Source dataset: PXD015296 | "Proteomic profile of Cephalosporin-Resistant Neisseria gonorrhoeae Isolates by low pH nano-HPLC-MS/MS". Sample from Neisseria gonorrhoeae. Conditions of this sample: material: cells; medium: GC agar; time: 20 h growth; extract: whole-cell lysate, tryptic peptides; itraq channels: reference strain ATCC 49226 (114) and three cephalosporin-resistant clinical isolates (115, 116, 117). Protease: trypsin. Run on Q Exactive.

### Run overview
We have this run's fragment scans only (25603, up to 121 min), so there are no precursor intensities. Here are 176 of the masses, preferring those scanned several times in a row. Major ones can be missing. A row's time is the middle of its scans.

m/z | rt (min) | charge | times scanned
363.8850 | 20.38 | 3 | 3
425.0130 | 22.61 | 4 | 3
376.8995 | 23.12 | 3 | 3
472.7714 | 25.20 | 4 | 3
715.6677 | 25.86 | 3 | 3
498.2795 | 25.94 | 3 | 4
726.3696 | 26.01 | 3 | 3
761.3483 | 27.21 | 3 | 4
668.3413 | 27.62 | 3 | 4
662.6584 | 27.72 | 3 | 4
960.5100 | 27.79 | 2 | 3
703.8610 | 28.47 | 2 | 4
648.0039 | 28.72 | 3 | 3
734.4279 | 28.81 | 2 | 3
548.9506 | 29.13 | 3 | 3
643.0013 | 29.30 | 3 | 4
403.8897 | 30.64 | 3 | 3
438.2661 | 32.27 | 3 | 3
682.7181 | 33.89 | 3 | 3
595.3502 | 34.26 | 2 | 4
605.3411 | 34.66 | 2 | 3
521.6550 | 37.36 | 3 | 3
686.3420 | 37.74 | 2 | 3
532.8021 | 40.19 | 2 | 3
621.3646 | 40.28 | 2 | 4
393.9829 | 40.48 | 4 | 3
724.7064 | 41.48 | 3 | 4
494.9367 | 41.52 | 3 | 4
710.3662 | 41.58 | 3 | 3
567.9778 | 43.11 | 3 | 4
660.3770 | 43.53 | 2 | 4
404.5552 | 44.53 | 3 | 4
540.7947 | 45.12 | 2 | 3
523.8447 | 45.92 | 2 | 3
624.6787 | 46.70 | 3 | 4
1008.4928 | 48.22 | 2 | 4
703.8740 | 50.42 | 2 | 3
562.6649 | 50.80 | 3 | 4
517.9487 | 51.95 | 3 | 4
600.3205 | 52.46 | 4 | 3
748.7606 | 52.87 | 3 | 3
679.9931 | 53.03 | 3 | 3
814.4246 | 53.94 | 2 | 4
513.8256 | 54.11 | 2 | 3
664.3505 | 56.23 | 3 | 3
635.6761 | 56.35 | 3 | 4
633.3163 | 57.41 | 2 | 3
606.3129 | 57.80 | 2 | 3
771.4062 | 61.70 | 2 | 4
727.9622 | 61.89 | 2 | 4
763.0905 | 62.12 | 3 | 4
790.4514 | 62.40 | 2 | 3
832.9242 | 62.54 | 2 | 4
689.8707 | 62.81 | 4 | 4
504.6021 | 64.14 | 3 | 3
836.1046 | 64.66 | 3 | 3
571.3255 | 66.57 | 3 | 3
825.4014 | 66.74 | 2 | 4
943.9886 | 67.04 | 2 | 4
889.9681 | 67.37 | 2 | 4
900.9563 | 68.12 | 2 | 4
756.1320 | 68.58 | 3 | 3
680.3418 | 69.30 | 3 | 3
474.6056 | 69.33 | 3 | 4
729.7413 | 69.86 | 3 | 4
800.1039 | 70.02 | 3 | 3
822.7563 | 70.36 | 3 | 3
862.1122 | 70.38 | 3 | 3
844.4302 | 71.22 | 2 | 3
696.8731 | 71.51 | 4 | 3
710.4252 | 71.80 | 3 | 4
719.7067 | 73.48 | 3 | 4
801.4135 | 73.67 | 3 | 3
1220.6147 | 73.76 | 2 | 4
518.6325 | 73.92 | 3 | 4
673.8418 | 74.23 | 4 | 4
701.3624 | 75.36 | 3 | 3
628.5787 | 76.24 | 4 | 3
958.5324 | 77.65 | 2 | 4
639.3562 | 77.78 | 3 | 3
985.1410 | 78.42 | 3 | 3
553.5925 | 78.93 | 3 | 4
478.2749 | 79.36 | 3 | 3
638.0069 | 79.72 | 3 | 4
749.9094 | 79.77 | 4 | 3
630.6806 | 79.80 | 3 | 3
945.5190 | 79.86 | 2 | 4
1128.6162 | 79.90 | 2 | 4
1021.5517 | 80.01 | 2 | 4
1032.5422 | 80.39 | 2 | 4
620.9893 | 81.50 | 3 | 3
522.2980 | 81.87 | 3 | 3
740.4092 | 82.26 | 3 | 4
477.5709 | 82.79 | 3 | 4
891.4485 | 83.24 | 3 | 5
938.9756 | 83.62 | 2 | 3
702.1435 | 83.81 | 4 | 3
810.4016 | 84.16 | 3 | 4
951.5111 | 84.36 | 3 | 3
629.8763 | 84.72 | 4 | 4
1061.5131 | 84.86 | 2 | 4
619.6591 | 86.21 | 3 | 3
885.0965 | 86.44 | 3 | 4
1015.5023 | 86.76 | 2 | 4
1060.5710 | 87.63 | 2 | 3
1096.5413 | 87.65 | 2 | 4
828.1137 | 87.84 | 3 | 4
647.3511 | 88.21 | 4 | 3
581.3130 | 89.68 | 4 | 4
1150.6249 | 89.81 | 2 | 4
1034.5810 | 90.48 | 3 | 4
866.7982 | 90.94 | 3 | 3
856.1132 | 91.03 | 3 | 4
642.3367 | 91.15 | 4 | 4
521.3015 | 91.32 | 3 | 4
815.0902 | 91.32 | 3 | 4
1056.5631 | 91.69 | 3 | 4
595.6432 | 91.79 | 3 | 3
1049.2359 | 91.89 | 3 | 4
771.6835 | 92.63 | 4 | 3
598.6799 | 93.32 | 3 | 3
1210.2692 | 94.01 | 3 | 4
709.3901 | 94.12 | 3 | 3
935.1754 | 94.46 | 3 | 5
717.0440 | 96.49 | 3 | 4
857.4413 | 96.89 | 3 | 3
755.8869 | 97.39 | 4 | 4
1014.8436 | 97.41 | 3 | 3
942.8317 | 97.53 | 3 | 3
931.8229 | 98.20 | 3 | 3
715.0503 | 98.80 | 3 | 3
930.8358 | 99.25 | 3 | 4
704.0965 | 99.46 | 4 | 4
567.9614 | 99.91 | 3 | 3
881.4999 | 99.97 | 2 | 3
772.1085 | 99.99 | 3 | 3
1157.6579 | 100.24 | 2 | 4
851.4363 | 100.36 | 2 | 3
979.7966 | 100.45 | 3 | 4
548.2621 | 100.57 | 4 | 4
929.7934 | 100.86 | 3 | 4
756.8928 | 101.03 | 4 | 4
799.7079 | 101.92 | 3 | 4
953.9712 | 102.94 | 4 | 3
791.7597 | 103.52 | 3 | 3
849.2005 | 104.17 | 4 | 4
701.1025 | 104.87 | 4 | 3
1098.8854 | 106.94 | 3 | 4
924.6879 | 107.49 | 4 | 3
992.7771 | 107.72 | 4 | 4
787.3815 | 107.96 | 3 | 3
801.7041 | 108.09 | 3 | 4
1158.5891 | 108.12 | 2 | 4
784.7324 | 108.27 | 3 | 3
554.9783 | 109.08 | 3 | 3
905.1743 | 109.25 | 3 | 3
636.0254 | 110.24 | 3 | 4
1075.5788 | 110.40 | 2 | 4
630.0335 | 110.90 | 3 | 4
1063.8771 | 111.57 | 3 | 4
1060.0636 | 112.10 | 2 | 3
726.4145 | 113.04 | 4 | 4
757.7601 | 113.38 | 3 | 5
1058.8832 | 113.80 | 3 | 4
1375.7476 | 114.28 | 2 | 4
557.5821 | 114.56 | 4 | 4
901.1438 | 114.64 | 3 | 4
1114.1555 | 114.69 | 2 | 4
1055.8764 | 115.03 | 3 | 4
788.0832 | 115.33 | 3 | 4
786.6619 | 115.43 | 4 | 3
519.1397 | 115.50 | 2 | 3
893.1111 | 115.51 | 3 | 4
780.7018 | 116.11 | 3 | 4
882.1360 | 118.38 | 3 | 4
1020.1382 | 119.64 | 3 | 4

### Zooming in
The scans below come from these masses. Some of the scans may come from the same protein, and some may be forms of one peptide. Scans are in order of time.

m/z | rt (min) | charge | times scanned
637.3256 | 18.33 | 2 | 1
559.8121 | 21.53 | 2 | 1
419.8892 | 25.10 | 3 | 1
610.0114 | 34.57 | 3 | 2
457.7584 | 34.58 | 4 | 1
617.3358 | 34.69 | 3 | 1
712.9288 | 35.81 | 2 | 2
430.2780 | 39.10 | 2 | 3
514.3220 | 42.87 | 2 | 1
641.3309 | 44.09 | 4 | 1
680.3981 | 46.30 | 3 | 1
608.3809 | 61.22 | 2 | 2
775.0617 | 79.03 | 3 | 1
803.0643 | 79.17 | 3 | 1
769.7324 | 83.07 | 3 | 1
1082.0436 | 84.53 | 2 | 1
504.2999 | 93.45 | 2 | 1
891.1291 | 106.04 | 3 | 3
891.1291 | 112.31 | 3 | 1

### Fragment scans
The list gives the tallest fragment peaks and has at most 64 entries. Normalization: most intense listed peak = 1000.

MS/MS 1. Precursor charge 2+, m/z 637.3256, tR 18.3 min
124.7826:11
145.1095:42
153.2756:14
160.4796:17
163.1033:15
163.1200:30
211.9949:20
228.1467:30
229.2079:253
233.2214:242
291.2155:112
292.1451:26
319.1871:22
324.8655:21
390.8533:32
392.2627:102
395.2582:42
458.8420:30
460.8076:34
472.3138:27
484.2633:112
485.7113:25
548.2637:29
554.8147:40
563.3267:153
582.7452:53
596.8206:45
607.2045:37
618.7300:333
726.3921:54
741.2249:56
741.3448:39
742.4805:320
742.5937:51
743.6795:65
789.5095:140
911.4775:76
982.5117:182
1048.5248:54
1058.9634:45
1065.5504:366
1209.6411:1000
Explained peaks:
- 291.2155: y(1)
- 392.2627: y(2)
- 563.3267: y(4)
- 726.3921: y(5)
- 911.4775: y(7)
- 982.5117: y(8)
- 292.1451: b(1)
- 548.2637: b(4)
- 484.2633: b(4)-CH4SO
- 145.1095: cleaved tag
Assignment: [iTRAQ4plex]-M[Oxidation]AGQYGNTK[iTRAQ4plex] (99%)
Protein: Large ribosomal subunit protein uL3 (rplC, Q5F5S7)

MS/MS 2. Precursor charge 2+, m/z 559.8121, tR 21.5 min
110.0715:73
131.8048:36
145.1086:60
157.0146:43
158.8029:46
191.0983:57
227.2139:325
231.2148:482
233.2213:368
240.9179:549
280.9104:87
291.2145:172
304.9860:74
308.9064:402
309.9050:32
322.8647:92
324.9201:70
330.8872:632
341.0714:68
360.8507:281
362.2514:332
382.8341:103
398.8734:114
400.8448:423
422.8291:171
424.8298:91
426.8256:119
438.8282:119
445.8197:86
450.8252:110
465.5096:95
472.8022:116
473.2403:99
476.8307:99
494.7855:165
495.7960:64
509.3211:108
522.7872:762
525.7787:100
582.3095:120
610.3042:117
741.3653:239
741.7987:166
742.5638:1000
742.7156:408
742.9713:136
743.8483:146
Explained peaks:
- 291.2145: y(1)
- 362.2514: y(2)
- 509.3211: y(3)
- 473.2403: b(4)
- 610.3042: b(5)
- 582.3095: a(5)
- 110.0715: immonium H
- 145.1086: cleaved tag
Assignment: [iTRAQ4plex]-AEAGHFAK[iTRAQ4plex] (90%)
Protein: Large ribosomal subunit protein uL3 (rplC, Q5F5S7)

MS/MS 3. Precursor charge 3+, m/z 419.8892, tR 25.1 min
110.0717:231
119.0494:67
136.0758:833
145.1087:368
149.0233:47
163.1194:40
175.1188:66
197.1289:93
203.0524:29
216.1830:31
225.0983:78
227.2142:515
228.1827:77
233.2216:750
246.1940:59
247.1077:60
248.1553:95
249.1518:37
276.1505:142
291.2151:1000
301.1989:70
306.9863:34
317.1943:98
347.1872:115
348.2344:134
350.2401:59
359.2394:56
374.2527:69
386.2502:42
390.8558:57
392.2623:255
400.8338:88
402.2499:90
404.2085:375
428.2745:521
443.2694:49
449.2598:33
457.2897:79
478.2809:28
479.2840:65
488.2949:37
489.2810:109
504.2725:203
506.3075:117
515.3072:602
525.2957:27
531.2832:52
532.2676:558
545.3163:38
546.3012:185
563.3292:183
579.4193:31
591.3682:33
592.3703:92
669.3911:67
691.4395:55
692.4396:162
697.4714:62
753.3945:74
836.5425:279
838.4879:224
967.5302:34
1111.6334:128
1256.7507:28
Relative to scan 1, this peptide measures about 15.99 Da lighter. Recurring here: that scan's y(1), y(2) and y(4). Moved by the same mass: that scan's b(1) to 276.1505, b(4) to 532.2676.
Explained peaks:
- 291.2151: y(1)
- 392.2623: y(2)
- 506.3075: y(3)
- 563.3292: y(4)
- 276.1505: b(1)
- 347.1872: b(2)
- 404.2085: b(3)
- 532.2676: b(4)
- 374.2527: y(2)-H2O
- 488.2949: y(3)-H2O
- 489.2810: y(3)-NH3
- 545.3163: y(4)-H2O
- 546.3012: y(4)-NH3
- 248.1553: a(1)
- 504.2725: a(4)
- 136.0758: immonium Y
- 145.1087: cleaved tag
Assignment: [iTRAQ4plex]-MAGQYGNTK[iTRAQ4plex] (99%)
Protein: Large ribosomal subunit protein uL3 (rplC, Q5F5S7)

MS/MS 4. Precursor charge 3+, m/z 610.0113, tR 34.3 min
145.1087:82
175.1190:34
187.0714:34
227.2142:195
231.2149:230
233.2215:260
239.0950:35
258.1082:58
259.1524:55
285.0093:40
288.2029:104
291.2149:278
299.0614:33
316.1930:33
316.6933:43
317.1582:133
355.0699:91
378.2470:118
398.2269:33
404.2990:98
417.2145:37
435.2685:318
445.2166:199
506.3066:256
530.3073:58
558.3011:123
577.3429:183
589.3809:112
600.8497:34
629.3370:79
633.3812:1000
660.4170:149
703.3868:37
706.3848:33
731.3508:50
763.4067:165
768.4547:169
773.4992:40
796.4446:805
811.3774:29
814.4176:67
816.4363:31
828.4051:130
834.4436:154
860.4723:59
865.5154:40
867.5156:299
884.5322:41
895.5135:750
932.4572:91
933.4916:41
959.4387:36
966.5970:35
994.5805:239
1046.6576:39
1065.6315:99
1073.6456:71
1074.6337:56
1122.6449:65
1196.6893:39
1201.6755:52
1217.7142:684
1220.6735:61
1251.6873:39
Explained peaks:
- 291.2149: y(1)
- 378.2470: y(2)
- 435.2685: y(3)
- 506.3066: y(4)
- 577.3429: y(5)
- 706.3848: y(6)
- 763.4067: y(7)
- 834.4436: y(8)
- 633.3812: b(3)
- 796.4446: b(4)
- 895.5135: b(5)
- 994.5805: b(6)
- 1122.6449: b(8)
- 1251.6873: b(9)
- 816.4363: y(8)-H2O
- 768.4547: a(4)
- 867.5156: a(5)
- 187.0714: int(GE)
- 258.1082: int(AGE)
- 145.1087: cleaved tag
Assignment: [iTRAQ4plex]-K[iTRAQ4plex]TDYVVAGEAAGSK[iTRAQ4plex] (99%)
Protein: DNA ligase (ligA_2, A0AB74EBR8)
Probably co-isolated: [iTRAQ4plex]-GDQLAGQIK[iTRAQ4plex]/2 at m/z 609.36, with b(2) 317.1582, y(2) 404.2990, b(3) 445.2166, b(4) 558.3011, y(4) 589.3809, b(5) 629.3370, y(5) 660.4170, y(6) 773.4992, b(7) 814.4176

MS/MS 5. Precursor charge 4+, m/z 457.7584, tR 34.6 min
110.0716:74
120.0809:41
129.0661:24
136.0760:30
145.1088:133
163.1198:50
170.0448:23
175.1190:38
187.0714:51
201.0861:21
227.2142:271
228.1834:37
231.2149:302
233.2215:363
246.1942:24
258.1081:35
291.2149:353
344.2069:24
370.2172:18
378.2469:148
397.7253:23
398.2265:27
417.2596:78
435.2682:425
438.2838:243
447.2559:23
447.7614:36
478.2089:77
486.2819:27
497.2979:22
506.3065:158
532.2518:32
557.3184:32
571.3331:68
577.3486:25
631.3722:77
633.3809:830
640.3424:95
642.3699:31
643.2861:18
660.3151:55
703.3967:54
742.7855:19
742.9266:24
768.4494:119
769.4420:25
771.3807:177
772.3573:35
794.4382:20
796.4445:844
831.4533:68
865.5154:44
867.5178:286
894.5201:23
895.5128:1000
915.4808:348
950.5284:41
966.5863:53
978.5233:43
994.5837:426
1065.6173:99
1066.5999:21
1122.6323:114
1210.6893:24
The same neutral mass as scan 4, at another charge and at about the same time. The peaks in common include that scan's b(5), b(6), b(8), y(1), y(2), y(3), y(4) and y(5).
Explained peaks:
- 291.2149: y(1)
- 378.2469: y(2)
- 435.2682: y(3)
- 506.3065: y(4)
- 577.3486: y(5)
- 633.3809: b(3)
- 796.4445: b(4)
- 895.5128: b(5)
- 994.5837: b(6)
- 1065.6173: b(7)
- 1122.6323: b(8)
- 417.2596: y(3)-H2O
- 768.4494: a(4)
- 867.5178: a(5)
- 966.5863: a(6)
- 129.0661: int(AG)
- 187.0714: int(GE)
- 201.0861: int(EA)
- 258.1081: int(AGE)
- 136.0760: immonium Y
- 145.1088: cleaved tag
Assignment: [iTRAQ4plex]-K[iTRAQ4plex]TDYVVAGEAAGSK[iTRAQ4plex] (99%)
Protein: DNA ligase (ligA_2, A0AB74EBR8)

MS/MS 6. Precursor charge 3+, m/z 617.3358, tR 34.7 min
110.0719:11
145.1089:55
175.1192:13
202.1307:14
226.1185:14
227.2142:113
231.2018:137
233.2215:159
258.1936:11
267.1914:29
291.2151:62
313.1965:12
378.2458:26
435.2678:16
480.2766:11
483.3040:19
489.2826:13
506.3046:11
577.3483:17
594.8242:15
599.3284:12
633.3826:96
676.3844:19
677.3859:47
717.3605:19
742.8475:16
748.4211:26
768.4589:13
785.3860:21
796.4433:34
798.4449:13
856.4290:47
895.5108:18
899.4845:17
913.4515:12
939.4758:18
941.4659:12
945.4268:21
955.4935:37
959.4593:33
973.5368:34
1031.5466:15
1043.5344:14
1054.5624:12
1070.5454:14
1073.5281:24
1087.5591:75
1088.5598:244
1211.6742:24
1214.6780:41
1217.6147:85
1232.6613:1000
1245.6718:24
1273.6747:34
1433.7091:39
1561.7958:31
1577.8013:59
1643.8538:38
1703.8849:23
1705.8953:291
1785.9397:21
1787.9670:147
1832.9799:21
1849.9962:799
Explained peaks:
- 291.2151: y(1)
- 378.2458: y(2)
- 435.2678: y(3)
- 506.3046: y(4)
- 577.3483: y(5)
- 785.3860: y(7)
- 856.4290: y(8)
- 955.4935: y(9)
- 1054.5624: y(10)
- 1217.6147: y(11)
- 1433.7091: y(13)
- 717.3605: y(13)^2
- 633.3826: b(3)
- 796.4433: b(4)
- 895.5108: b(5)
- 1273.6747: b(9)
- 489.2826: y(4)-NH3
- 1245.6718: a(9)
- 1849.9962: precursor
- 145.1089: cleaved tag
Assignment: [iTRAQ4plex]-K[iTRAQ4plex]TDYVVAGEAAGSK[iTRAQ4plex] with a sodium ion in place of a proton (+21.982 Da) (unlocalised) (40%)
Protein: DNA ligase (ligA_2, A0AB74EBR8), if the peptide is right

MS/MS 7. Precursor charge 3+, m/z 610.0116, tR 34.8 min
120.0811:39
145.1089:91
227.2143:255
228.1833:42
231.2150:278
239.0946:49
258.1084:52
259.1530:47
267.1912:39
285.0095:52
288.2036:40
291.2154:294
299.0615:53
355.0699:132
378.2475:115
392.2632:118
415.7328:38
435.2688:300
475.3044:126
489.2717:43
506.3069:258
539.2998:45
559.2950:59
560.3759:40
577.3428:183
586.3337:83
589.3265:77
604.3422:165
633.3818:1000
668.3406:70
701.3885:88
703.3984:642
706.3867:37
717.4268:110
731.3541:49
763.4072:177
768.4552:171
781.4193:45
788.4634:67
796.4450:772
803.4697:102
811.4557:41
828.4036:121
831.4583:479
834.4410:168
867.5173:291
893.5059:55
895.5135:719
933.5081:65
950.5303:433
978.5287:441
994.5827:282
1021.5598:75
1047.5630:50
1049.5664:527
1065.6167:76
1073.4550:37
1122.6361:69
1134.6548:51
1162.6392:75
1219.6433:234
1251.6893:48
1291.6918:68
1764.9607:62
The same precursor as scan 4. Shared peaks include scan 4's y(1), y(2), y(3), y(4), y(5), y(6), y(7) and y(8).
Explained peaks:
- 291.2154: y(1)
- 378.2475: y(2)
- 435.2688: y(3)
- 506.3069: y(4)
- 577.3428: y(5)
- 706.3867: y(6)
- 763.4072: y(7)
- 834.4410: y(8)
- 933.5081: y(9)
- 633.3818: b(3)
- 796.4450: b(4)
- 895.5135: b(5)
- 994.5827: b(6)
- 1065.6167: b(7)
- 1122.6361: b(8)
- 1251.6893: b(9)
- 589.3265: y(11)-H2O^2
- 768.4552: a(4)
- 867.5173: a(5)
- 258.1084: int(AGE)
- 145.1089: cleaved tag
Assignment: [iTRAQ4plex]-K[iTRAQ4plex]TDYVVAGEAAGSK[iTRAQ4plex] (99%)
Protein: DNA ligase (ligA_2, A0AB74EBR8)
Probably co-isolated: [iTRAQ4plex]-GNK[iTRAQ4plex]DQFAIEM[Oxidation]TK[iTRAQ4plex]/3 at m/z 610.66, with y(2) 392.2632, y(3) 539.2998, y(4) 668.3406, b(4) 703.3984, b(5) 831.4583, b(6) 978.5287, b(7) 1049.5664, b(8) 1162.6392, b(9) 1291.6918

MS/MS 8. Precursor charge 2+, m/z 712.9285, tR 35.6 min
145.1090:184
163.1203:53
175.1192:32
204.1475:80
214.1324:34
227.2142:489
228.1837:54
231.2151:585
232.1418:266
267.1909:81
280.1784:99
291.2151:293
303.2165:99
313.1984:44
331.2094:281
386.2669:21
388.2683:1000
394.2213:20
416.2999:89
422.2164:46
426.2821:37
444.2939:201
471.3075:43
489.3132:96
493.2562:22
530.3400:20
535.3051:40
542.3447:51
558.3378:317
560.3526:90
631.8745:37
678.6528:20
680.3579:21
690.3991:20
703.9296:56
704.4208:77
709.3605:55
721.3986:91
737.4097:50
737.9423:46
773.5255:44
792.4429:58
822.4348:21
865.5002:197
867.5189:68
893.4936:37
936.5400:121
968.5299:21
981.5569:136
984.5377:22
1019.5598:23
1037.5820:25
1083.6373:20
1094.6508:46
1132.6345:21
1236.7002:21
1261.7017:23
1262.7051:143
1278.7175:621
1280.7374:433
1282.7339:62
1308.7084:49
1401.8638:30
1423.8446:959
Explained peaks:
- 291.2151: y(1)
- 388.2683: y(2)
- 489.3132: y(3)
- 737.4097: y(5)
- 936.5400: b(6)
- 1037.5820: b(7)
- 471.3075: y(3)-H2O
- 1019.5598: b(7)-H2O
- 703.9296: precursor-H2O^2
- 704.4208: precursor-NH3^2
- 145.1090: cleaved tag
Assignment: [iTRAQ4plex]-VAK[iTRAQ4plex]TM[Oxidation]TTPK[iTRAQ4plex] (40%)
Protein: S-ribosylhomocysteine lyase (luxS, Q5F534), if the peptide is right

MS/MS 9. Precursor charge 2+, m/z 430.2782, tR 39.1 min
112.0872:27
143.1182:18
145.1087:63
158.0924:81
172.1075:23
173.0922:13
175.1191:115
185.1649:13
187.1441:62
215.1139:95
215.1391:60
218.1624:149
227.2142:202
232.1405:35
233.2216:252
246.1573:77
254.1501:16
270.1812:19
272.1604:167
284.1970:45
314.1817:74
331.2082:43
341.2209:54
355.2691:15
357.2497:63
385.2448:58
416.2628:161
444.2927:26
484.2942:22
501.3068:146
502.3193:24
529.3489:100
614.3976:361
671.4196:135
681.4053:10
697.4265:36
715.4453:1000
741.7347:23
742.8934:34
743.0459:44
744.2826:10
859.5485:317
Explained peaks:
- 175.1191: y(1)
- 232.1405: y(2)
- 331.2082: y(3)
- 444.2927: y(4)
- 614.3976: y(6)
- 246.1573: b(1)
- 416.2628: b(3)
- 529.3489: b(4)
- 158.0924: y(1)-NH3
- 215.1139: y(2)-NH3
- 314.1817: y(3)-NH3
- 218.1624: a(1)
- 859.5485: precursor
- 270.1812: int(GLV)
- 284.1970: int(LGL)
- 112.0872: immonium R-NH3
- 145.1087: cleaved tag
Assignment: [iTRAQ4plex]-TLGLVGR (99%)
Protein: Large ribosomal subunit protein uL3 (rplC, Q5F5S7)

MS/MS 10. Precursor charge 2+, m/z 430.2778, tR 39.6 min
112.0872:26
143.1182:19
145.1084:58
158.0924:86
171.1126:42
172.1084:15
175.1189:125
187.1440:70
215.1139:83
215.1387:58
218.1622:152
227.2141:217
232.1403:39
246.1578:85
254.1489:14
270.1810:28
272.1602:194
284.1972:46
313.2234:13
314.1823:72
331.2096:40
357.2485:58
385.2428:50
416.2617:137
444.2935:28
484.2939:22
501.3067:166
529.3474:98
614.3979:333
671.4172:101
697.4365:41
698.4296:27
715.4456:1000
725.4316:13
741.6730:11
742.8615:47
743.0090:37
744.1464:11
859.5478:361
The same precursor as scan 9. Shared peaks include that scan's b(1), b(3), b(4), y(1), y(2), y(3), y(4) and y(6).
Explained peaks:
- 175.1189: y(1)
- 232.1403: y(2)
- 331.2096: y(3)
- 444.2935: y(4)
- 614.3979: y(6)
- 246.1578: b(1)
- 416.2617: b(3)
- 529.3474: b(4)
- 158.0924: y(1)-NH3
- 215.1139: y(2)-NH3
- 314.1823: y(3)-NH3
- 484.2939: y(5)-NH3
- 218.1622: a(1)
- 859.5478: precursor
- 270.1810: int(GLV)
- 284.1972: int(LGL)
- 112.0872: immonium R-NH3
- 145.1084: cleaved tag
Assignment: [iTRAQ4plex]-TLGLVGR (99%)
Protein: Large ribosomal subunit protein uL3 (rplC, Q5F5S7)

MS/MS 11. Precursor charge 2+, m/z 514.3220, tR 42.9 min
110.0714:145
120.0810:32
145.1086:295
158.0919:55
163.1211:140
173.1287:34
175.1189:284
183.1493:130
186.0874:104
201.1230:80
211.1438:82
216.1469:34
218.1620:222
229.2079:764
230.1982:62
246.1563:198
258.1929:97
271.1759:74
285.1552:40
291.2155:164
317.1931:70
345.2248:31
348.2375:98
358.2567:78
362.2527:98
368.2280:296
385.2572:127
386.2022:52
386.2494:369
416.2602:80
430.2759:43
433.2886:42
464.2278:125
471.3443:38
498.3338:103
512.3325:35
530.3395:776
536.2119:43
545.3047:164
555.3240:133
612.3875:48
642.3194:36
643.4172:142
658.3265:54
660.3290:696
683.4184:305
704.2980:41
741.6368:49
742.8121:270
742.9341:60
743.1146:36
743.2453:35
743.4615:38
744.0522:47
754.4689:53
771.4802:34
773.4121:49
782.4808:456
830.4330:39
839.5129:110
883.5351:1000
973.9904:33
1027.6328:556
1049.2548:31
Explained peaks:
- 175.1189: y(1)
- 385.2572: y(3)
- 498.3338: y(4)
- 612.3875: y(5)
- 683.4184: y(6)
- 782.4808: y(7)
- 246.1563: b(1)
- 345.2248: b(2)
- 416.2602: b(3)
- 158.0919: y(1)-NH3
- 271.1759: y(2)-NH3
- 368.2280: y(3)-NH3
- 218.1620: a(1)
- 1027.6328: precursor
- 285.1552: int(VAN)
- 145.1086: cleaved tag
Assignment: [iTRAQ4plex]-TVANIPLR (99%)
Protein: DNA ligase (ligA_2, A0AB74EBR8)

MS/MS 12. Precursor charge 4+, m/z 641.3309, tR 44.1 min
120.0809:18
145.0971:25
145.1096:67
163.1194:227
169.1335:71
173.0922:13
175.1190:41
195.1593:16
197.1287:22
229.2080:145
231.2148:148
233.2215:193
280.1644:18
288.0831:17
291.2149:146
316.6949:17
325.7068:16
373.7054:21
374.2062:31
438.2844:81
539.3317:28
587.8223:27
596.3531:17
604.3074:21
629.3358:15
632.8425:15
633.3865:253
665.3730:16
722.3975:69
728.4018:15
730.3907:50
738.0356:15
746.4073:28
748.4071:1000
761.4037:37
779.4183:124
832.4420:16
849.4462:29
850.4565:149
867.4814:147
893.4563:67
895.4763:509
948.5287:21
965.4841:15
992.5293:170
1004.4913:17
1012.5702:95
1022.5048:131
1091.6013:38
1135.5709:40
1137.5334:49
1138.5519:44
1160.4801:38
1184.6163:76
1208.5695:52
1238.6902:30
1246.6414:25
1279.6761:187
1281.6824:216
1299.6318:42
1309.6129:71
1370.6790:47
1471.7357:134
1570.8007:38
Explained peaks: nothing assigned
Assignment: no reliable match

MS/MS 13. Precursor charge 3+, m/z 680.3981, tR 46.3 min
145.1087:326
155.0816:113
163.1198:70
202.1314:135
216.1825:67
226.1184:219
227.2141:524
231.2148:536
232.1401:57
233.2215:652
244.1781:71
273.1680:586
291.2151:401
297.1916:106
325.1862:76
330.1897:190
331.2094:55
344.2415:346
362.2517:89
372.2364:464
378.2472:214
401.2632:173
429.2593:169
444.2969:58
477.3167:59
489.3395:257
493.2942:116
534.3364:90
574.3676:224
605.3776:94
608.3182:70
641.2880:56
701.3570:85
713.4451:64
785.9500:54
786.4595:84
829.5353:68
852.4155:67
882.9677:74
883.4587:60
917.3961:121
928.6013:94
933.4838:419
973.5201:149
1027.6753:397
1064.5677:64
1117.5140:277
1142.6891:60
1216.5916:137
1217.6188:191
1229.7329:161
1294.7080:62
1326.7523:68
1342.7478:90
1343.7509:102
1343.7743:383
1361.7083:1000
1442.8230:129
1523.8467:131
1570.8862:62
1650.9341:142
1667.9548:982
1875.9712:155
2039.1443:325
Explained peaks:
- 291.2151: y(1)
- 477.3167: y(3)
- 574.3676: y(4)
- 829.5353: y(6)
- 928.6013: y(7)
- 1027.6753: y(8)
- 1142.6891: y(9)
- 1229.7329: y(10)
- 1343.7743: y(11)
- 1570.8862: y(14)
- 785.9500: y(14)^2
- 1667.9548: y(15)
- 202.1314: b(1)
- 273.1680: b(2)
- 372.2364: b(3)
- 713.4451: y(5)-NH3
- 1326.7523: y(11)-NH3
- 1650.9341: y(15)-NH3
- 344.2415: a(3)
- 226.1184: int(PGA)
- 325.1862: int(AVPG)
- 145.1087: cleaved tag
Assignment: [iTRAQ4plex]-GAVPGAVNSDVVVRPSVK[iTRAQ4plex] (98%)
Protein: Large ribosomal subunit protein uL3 (rplC, Q5F5S7)
Probably co-isolated: [iTRAQ4plex]-ANVPLDDMAK[iTRAQ4plex]/2 at m/z 681.37, with b(2) 330.1897, y(2) 362.2517, b(3) 429.2593, y(3) 493.2942, y(4) 608.3182, y(7) 933.4838

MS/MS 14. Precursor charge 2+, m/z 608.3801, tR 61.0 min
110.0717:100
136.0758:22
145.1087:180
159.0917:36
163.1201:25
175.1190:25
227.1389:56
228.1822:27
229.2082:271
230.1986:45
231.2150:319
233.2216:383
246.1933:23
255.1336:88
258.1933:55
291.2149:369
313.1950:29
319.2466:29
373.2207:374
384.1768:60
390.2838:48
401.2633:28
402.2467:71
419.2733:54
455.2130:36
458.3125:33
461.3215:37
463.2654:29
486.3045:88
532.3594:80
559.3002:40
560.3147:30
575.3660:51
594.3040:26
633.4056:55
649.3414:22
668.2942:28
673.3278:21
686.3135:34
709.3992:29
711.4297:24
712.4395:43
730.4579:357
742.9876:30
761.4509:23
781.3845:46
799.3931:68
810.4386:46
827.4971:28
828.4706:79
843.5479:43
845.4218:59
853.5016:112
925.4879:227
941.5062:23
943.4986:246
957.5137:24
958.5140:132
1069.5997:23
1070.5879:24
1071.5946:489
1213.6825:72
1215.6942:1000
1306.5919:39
Explained peaks:
- 291.2149: y(1)
- 419.2733: y(2)
- 532.3594: y(3)
- 633.4056: y(4)
- 730.4579: y(5)
- 843.5479: y(6)
- 258.1933: b(1)
- 373.2207: b(2)
- 486.3045: b(3)
- 401.2633: y(2)-H2O
- 402.2467: y(2)-NH3
- 230.1986: a(1)
- 458.3125: a(3)
- 145.1087: cleaved tag
Assignment: [iTRAQ4plex]-IDIPTLQK[iTRAQ4plex] (99%)
Protein: DNA ligase (ligA_2, A0AB74EBR8)

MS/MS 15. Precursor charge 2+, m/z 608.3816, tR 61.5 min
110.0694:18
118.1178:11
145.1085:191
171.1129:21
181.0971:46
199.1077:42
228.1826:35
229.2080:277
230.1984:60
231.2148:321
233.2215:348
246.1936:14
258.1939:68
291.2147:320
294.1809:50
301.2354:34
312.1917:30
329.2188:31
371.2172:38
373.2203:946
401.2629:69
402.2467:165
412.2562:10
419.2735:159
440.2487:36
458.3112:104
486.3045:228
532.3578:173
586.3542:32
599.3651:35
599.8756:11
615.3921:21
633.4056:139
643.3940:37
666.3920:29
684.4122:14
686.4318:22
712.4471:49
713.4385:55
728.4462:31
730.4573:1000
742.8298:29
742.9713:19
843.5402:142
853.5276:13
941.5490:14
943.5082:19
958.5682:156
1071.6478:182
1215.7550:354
Same precursor as scan 14. Shared peaks include that scan's b(2), b(3), y(1), y(2), y(3), y(4), y(5) and y(6).
Explained peaks:
- 291.2147: y(1)
- 419.2735: y(2)
- 532.3578: y(3)
- 633.4056: y(4)
- 730.4573: y(5)
- 843.5402: y(6)
- 958.5682: y(7)
- 258.1939: b(1)
- 373.2203: b(2)
- 486.3045: b(3)
- 401.2629: y(2)-H2O
- 402.2467: y(2)-NH3
- 615.3921: y(4)-H2O
- 712.4471: y(5)-H2O
- 713.4385: y(5)-NH3
- 941.5490: y(7)-NH3
- 666.3920: b(5)-H2O
- 230.1984: a(1)
- 458.3112: a(3)
- 1215.7550: precursor
- 171.1129: int(PT-CO)
- 181.0971: int(PT-H2O)
- 199.1077: int(PT)
- 294.1809: int(IPT-H2O)
- 312.1917: int(IPT)
- 440.2487: int(PTLQ)
- 145.1085: cleaved tag
Assignment: [iTRAQ4plex]-IDIPTLQK[iTRAQ4plex] (99%)
Protein: DNA ligase (ligA_2, A0AB74EBR8)

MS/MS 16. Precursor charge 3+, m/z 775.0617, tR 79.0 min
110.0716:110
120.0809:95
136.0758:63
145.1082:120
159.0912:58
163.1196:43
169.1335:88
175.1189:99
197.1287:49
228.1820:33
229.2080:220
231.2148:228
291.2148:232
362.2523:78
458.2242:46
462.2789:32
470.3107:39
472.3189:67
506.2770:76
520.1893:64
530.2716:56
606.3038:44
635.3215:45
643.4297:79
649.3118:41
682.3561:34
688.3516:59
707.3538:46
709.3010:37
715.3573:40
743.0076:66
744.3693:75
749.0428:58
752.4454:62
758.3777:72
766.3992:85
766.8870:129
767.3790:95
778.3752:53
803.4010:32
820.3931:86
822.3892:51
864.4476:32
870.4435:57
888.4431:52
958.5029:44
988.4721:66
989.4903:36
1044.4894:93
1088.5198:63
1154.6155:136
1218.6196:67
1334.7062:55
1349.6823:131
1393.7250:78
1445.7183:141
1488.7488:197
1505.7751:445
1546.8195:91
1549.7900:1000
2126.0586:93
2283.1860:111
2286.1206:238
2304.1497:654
Explained peaks:
- 175.1189: y(1)
- 709.3010: y(6)
- 822.3892: y(7)
- 1218.6196: y(11)
- 506.2770: b(3)
- 635.3215: b(4)
- 820.3931: b(6)
- 530.2716: y(5)-CH4SO
- 958.5029: y(9)-CH4SO
- 988.4721: b(8)-H2O
- 989.4903: b(8)-NH3
- 120.0809: immonium F
Assignment: [iTRAQ4plex]-VFDEQGVSVPVTVLDM[Oxidation]SANR (90%)
Protein: Large ribosomal subunit protein uL3 (rplC, Q5F5S7)

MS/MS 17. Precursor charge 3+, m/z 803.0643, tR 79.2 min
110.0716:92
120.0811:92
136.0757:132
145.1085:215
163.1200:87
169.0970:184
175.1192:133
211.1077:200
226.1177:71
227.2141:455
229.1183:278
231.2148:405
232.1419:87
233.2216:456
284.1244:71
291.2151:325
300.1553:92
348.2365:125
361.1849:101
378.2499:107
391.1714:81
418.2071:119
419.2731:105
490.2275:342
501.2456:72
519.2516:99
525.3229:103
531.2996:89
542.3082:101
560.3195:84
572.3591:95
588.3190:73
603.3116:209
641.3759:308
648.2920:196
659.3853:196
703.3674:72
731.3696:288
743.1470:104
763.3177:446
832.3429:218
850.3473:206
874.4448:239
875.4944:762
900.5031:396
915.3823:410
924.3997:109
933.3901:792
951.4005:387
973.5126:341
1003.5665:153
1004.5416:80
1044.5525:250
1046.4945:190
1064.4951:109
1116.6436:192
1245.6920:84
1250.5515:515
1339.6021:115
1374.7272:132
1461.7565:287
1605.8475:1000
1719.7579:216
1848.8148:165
Explained peaks: nothing assigned
Assignment: no confident match

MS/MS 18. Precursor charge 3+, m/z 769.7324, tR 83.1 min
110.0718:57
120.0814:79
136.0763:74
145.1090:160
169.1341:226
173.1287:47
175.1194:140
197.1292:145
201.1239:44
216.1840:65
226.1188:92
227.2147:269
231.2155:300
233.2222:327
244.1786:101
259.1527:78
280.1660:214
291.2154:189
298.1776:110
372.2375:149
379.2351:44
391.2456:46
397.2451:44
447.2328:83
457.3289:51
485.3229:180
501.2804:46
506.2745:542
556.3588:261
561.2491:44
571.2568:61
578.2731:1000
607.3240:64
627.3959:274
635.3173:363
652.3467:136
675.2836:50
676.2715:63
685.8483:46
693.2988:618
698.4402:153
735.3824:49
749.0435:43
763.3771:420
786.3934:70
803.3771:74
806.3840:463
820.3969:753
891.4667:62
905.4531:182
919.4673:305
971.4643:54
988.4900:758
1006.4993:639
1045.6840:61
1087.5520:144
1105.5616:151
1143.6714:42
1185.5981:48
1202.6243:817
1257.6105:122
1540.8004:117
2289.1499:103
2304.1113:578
Relative to scan 16, this peptide measures about 15.99 Da lighter. Recurring here: scan 16's b(3), b(4), b(6) and y(1). Shifted by that mass: scan 16's y(6) to 693.2988, y(7) to 806.3840.
Explained peaks:
- 175.1194: y(1)
- 447.2328: y(4)
- 578.2731: y(5)
- 693.2988: y(6)
- 806.3840: y(7)
- 905.4531: y(8)
- 244.1786: b(1)
- 391.2456: b(2)
- 506.2745: b(3)
- 635.3173: b(4)
- 763.3771: b(5)
- 820.3969: b(6)
- 919.4673: b(7)
- 1006.4993: b(8)
- 1105.5616: b(9)
- 1202.6243: b(10)
- 561.2491: y(5)-NH3
- 675.2836: y(6)-H2O
- 676.2715: y(6)-NH3
- 803.3771: b(6)-NH3
- 988.4900: b(8)-H2O
- 1087.5520: b(9)-H2O
- 1185.5981: b(10)-NH3
- 216.1840: a(1)
- 607.3240: a(4)
- 735.3824: a(5)
- 891.4667: a(7)
- 169.1341: int(VP-CO)
- 173.1287: int(VT-CO)
- 197.1292: int(VP)
- 201.1239: int(VT)
- 280.1660: int(PVT-H2O)
- 298.1776: int(PVT)
- 397.2451: int(VPVT)
- 120.0814: immonium F
- 145.1090: cleaved tag
Assignment: [iTRAQ4plex]-VFDEQGVSVPVTVLDMSANR (95%)
Protein: Large ribosomal subunit protein uL3 (rplC, Q5F5S7)

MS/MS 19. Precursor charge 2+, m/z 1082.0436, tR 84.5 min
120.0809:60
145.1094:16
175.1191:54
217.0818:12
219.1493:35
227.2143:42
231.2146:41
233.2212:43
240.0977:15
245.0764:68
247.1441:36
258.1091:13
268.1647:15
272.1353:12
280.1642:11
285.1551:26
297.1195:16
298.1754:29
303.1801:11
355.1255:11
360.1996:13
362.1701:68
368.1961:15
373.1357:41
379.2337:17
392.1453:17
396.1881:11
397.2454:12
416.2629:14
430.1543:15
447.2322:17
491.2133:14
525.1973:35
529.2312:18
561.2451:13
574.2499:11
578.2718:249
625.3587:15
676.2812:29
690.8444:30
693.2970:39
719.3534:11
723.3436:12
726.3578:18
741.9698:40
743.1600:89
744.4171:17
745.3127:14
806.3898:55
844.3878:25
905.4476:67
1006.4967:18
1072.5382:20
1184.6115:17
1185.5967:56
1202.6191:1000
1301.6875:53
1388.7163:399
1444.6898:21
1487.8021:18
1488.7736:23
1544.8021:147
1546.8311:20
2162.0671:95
Against scan 18, the neutral mass is about 144.10 Da lighter. The peaks in common include that scan's y(1), y(4), y(5), y(6), y(7) and y(8). Shifted by that mass: scan 18's b(2) to 247.1441, b(3) to 362.1701, b(4) to 491.2133.
Explained peaks:
- 175.1191: y(1)
- 360.1996: y(3)
- 447.2322: y(4)
- 578.2718: y(5)
- 693.2970: y(6)
- 806.3898: y(7)
- 905.4476: y(8)
- 1006.4967: y(9)
- 1202.6191: y(11)
- 1301.6875: y(12)
- 1388.7163: y(13)
- 1487.8021: y(14)
- 1544.8021: y(15)
- 247.1441: b(2)
- 362.1701: b(3)
- 491.2133: b(4)
- 272.1353: y(2)-NH3
- 561.2451: y(5)-NH3
- 1184.6115: y(11)-H2O
- 1185.5967: y(11)-NH3
- 844.3878: b(8)-H2O
- 219.1493: a(2)
- 217.0818: int(DE-CO)
- 240.0977: int(EQ-H2O)
- 245.0764: int(DE)
- 258.1091: int(EQ)
- 280.1642: int(PVT-H2O)
- 285.1551: int(QGV)
- 298.1754: int(PVT)
- 355.1255: int(DEQ-H2O)
- 373.1357: int(DEQ)
- 392.1453: int(FDE)
- 397.2454: int(VPVT)
- 430.1543: int(DEQG)
- 625.3587: int(PVTVLD)
- 120.0809: immonium F
Assignment: VFDEQGVSVPVTVLDMSANR (99%)
Protein: Large ribosomal subunit protein uL3 (rplC, Q5F5S7)

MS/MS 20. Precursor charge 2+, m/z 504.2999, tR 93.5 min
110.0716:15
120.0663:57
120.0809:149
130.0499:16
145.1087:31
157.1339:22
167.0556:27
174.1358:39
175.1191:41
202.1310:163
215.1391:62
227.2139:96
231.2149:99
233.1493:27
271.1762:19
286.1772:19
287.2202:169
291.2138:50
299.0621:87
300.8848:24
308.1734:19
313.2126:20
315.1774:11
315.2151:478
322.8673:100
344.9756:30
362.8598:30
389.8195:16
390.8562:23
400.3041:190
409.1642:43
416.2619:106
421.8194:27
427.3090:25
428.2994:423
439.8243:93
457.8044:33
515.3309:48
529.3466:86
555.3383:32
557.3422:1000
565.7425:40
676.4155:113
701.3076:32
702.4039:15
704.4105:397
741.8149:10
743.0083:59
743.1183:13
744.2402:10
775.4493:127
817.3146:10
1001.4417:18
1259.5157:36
Explained peaks:
- 120.0663: y(1)
- 233.1493: y(2)
- 202.1310: b(1)
- 315.2151: b(2)
- 428.2994: b(3)
- 557.3422: b(4)
- 704.4105: b(5)
- 775.4493: b(6)
- 215.1391: y(2)-H2O
- 286.1772: y(3)-H2O
- 174.1358: a(1)
- 287.2202: a(2)
- 400.3041: a(3)
- 529.3466: a(4)
- 676.4155: a(5)
- 120.0809: immonium F
- 145.1087: cleaved tag
Assignment: [iTRAQ4plex]-GLIEFALT (99%)
Protein: Large ribosomal subunit protein uL3 (rplC, Q5F5S7)

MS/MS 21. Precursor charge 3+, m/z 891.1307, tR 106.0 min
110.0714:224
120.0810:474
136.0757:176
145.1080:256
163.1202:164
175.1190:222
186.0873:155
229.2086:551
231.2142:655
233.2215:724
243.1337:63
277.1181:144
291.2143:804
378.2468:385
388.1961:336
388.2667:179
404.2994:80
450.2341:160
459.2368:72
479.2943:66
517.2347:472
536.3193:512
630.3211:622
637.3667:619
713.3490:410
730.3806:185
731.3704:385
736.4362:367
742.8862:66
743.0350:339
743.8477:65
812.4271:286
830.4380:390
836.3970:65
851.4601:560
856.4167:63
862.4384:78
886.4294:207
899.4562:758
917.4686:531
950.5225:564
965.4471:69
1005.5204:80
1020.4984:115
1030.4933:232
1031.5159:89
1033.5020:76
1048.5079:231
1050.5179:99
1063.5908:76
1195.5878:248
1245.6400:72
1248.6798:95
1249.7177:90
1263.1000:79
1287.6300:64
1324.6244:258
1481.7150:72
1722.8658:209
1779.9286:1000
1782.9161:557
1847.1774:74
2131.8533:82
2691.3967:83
Explained peaks:
- 291.2143: y(1)
- 378.2468: y(2)
- 479.2943: y(3)
- 536.3193: y(4)
- 637.3667: y(5)
- 736.4362: y(6)
- 851.4601: y(7)
- 950.5225: y(8)
- 1063.5908: y(9)
- 1248.6798: y(11)
- 812.4271: y(14)^2
- 388.1961: b(3)
- 517.2347: b(4)
- 630.3211: b(5)
- 731.3704: b(6)
- 830.4380: b(7)
- 917.4686: b(8)
- 1048.5079: b(9)
- 1195.5878: b(10)
- 1324.6244: b(11)
- 730.3806: y(13)-NH3^2
- 713.3490: b(6)-H2O
- 899.4562: b(8)-H2O
- 1030.4933: b(9)-H2O
- 186.0873: int(GQ)
- 243.1337: int(EI)
- 277.1181: int(FE)
- 120.0810: immonium F
- 145.1080: cleaved tag
Assignment: [iTRAQ4plex]-AGDEITVSMFEVGQLVDVTGTSK[iTRAQ4plex] (99%)
Protein: Large ribosomal subunit protein uL3 (rplC, Q5F5S7)

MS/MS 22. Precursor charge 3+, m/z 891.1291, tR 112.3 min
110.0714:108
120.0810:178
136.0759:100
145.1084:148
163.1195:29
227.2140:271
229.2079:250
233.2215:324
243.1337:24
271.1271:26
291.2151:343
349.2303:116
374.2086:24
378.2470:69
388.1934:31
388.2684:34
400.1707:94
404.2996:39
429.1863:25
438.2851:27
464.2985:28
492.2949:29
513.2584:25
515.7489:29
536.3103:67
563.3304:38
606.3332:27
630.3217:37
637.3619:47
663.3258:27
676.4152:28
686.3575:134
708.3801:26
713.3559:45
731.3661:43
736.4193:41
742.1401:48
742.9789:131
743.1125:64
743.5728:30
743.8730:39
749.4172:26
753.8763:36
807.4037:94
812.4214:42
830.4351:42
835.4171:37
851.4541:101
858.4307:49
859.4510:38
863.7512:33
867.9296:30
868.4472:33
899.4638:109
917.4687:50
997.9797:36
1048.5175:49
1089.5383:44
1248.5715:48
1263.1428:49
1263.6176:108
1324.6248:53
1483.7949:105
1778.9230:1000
Same precursor as scan 21, but 6 min later. Shared peaks include scan 21's b(9), b(11), y(1), y(2), y(4), y(5), y(6) and y(7).
Explained peaks:
- 291.2151: y(1)
- 378.2470: y(2)
- 536.3103: y(4)
- 637.3619: y(5)
- 736.4193: y(6)
- 851.4541: y(7)
- 388.1934: b(3)
- 630.3217: b(5)
- 731.3661: b(6)
- 830.4351: b(7)
- 917.4687: b(8)
- 1048.5175: b(9)
- 1324.6248: b(11)
- 713.3559: b(6)-H2O
- 812.4214: b(7)-H2O
- 899.4638: b(8)-H2O
- 120.0810: immonium F
- 145.1084: cleaved tag
Assignment: [iTRAQ4plex]-AGDEITVSMFEVGQLVDVTGTSK[iTRAQ4plex] (99%)
Protein: Large ribosomal subunit protein uL3 (rplC, Q5F5S7)

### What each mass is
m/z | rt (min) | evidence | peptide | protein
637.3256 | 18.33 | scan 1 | [iTRAQ4plex]-M[Oxidation]AGQYGNTK[iTRAQ4plex] | rplC
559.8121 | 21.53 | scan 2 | [iTRAQ4plex]-AEAGHFAK[iTRAQ4plex] | rplC
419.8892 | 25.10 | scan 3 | [iTRAQ4plex]-MAGQYGNTK[iTRAQ4plex] | rplC
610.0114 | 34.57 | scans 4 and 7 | [iTRAQ4plex]-K[iTRAQ4plex]TDYVVAGEAAGSK[iTRAQ4plex] | DNA ligase (A0AB74EBR8)
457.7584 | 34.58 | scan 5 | [iTRAQ4plex]-K[iTRAQ4plex]TDYVVAGEAAGSK[iTRAQ4plex] | DNA ligase (A0AB74EBR8)
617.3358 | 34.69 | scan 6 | [iTRAQ4plex]-K[iTRAQ4plex]TDYVVAGEAAGSK[iTRAQ4plex] with a sodium ion in place of a proton (+21.982 Da); the site is not settled (only a guess) | DNA ligase (A0AB74EBR8), if the peptide is right
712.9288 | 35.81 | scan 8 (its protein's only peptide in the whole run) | [iTRAQ4plex]-VAK[iTRAQ4plex]TM[Oxidation]TTPK[iTRAQ4plex] (only a guess) | luxS, if the peptide is right (rests on one peptide)
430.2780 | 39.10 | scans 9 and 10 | [iTRAQ4plex]-TLGLVGR | rplC
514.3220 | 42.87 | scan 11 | [iTRAQ4plex]-TVANIPLR | DNA ligase (A0AB74EBR8)
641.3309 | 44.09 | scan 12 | no label | -
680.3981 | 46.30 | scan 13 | [iTRAQ4plex]-GAVPGAVNSDVVVRPSVK[iTRAQ4plex] | rplC
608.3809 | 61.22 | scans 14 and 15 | [iTRAQ4plex]-IDIPTLQK[iTRAQ4plex] | DNA ligase (A0AB74EBR8)
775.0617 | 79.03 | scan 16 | [iTRAQ4plex]-VFDEQGVSVPVTVLDM[Oxidation]SANR | rplC
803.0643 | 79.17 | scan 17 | no label | -
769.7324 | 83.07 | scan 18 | [iTRAQ4plex]-VFDEQGVSVPVTVLDMSANR | rplC
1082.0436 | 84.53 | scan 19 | VFDEQGVSVPVTVLDMSANR | rplC
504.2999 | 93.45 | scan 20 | [iTRAQ4plex]-GLIEFALT | rplC
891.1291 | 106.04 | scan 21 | [iTRAQ4plex]-AGDEITVSMFEVGQLVDVTGTSK[iTRAQ4plex] | rplC
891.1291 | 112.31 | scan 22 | [iTRAQ4plex]-AGDEITVSMFEVGQLVDVTGTSK[iTRAQ4plex] | rplC

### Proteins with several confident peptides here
- Scans 1, 2, 3, 9, 10, 13, 16, 18, 19, 20, 21 and 22: 7 peptides of Large ribosomal subunit protein uL3 (rplC, Q5F5S7). These scans cover residues 2-8, 15-34, 64-71, 79-86, 95-117, 164-172 and 194-211 of its 214 residues.
- Scans 4, 5, 7, 11, 14 and 15: 3 peptides of DNA ligase (ligA_2, A0AB74EBR8). These scans cover residues 159-166, 518-525 and 788-801 of its 823 residues. Scan 6 may belong here too.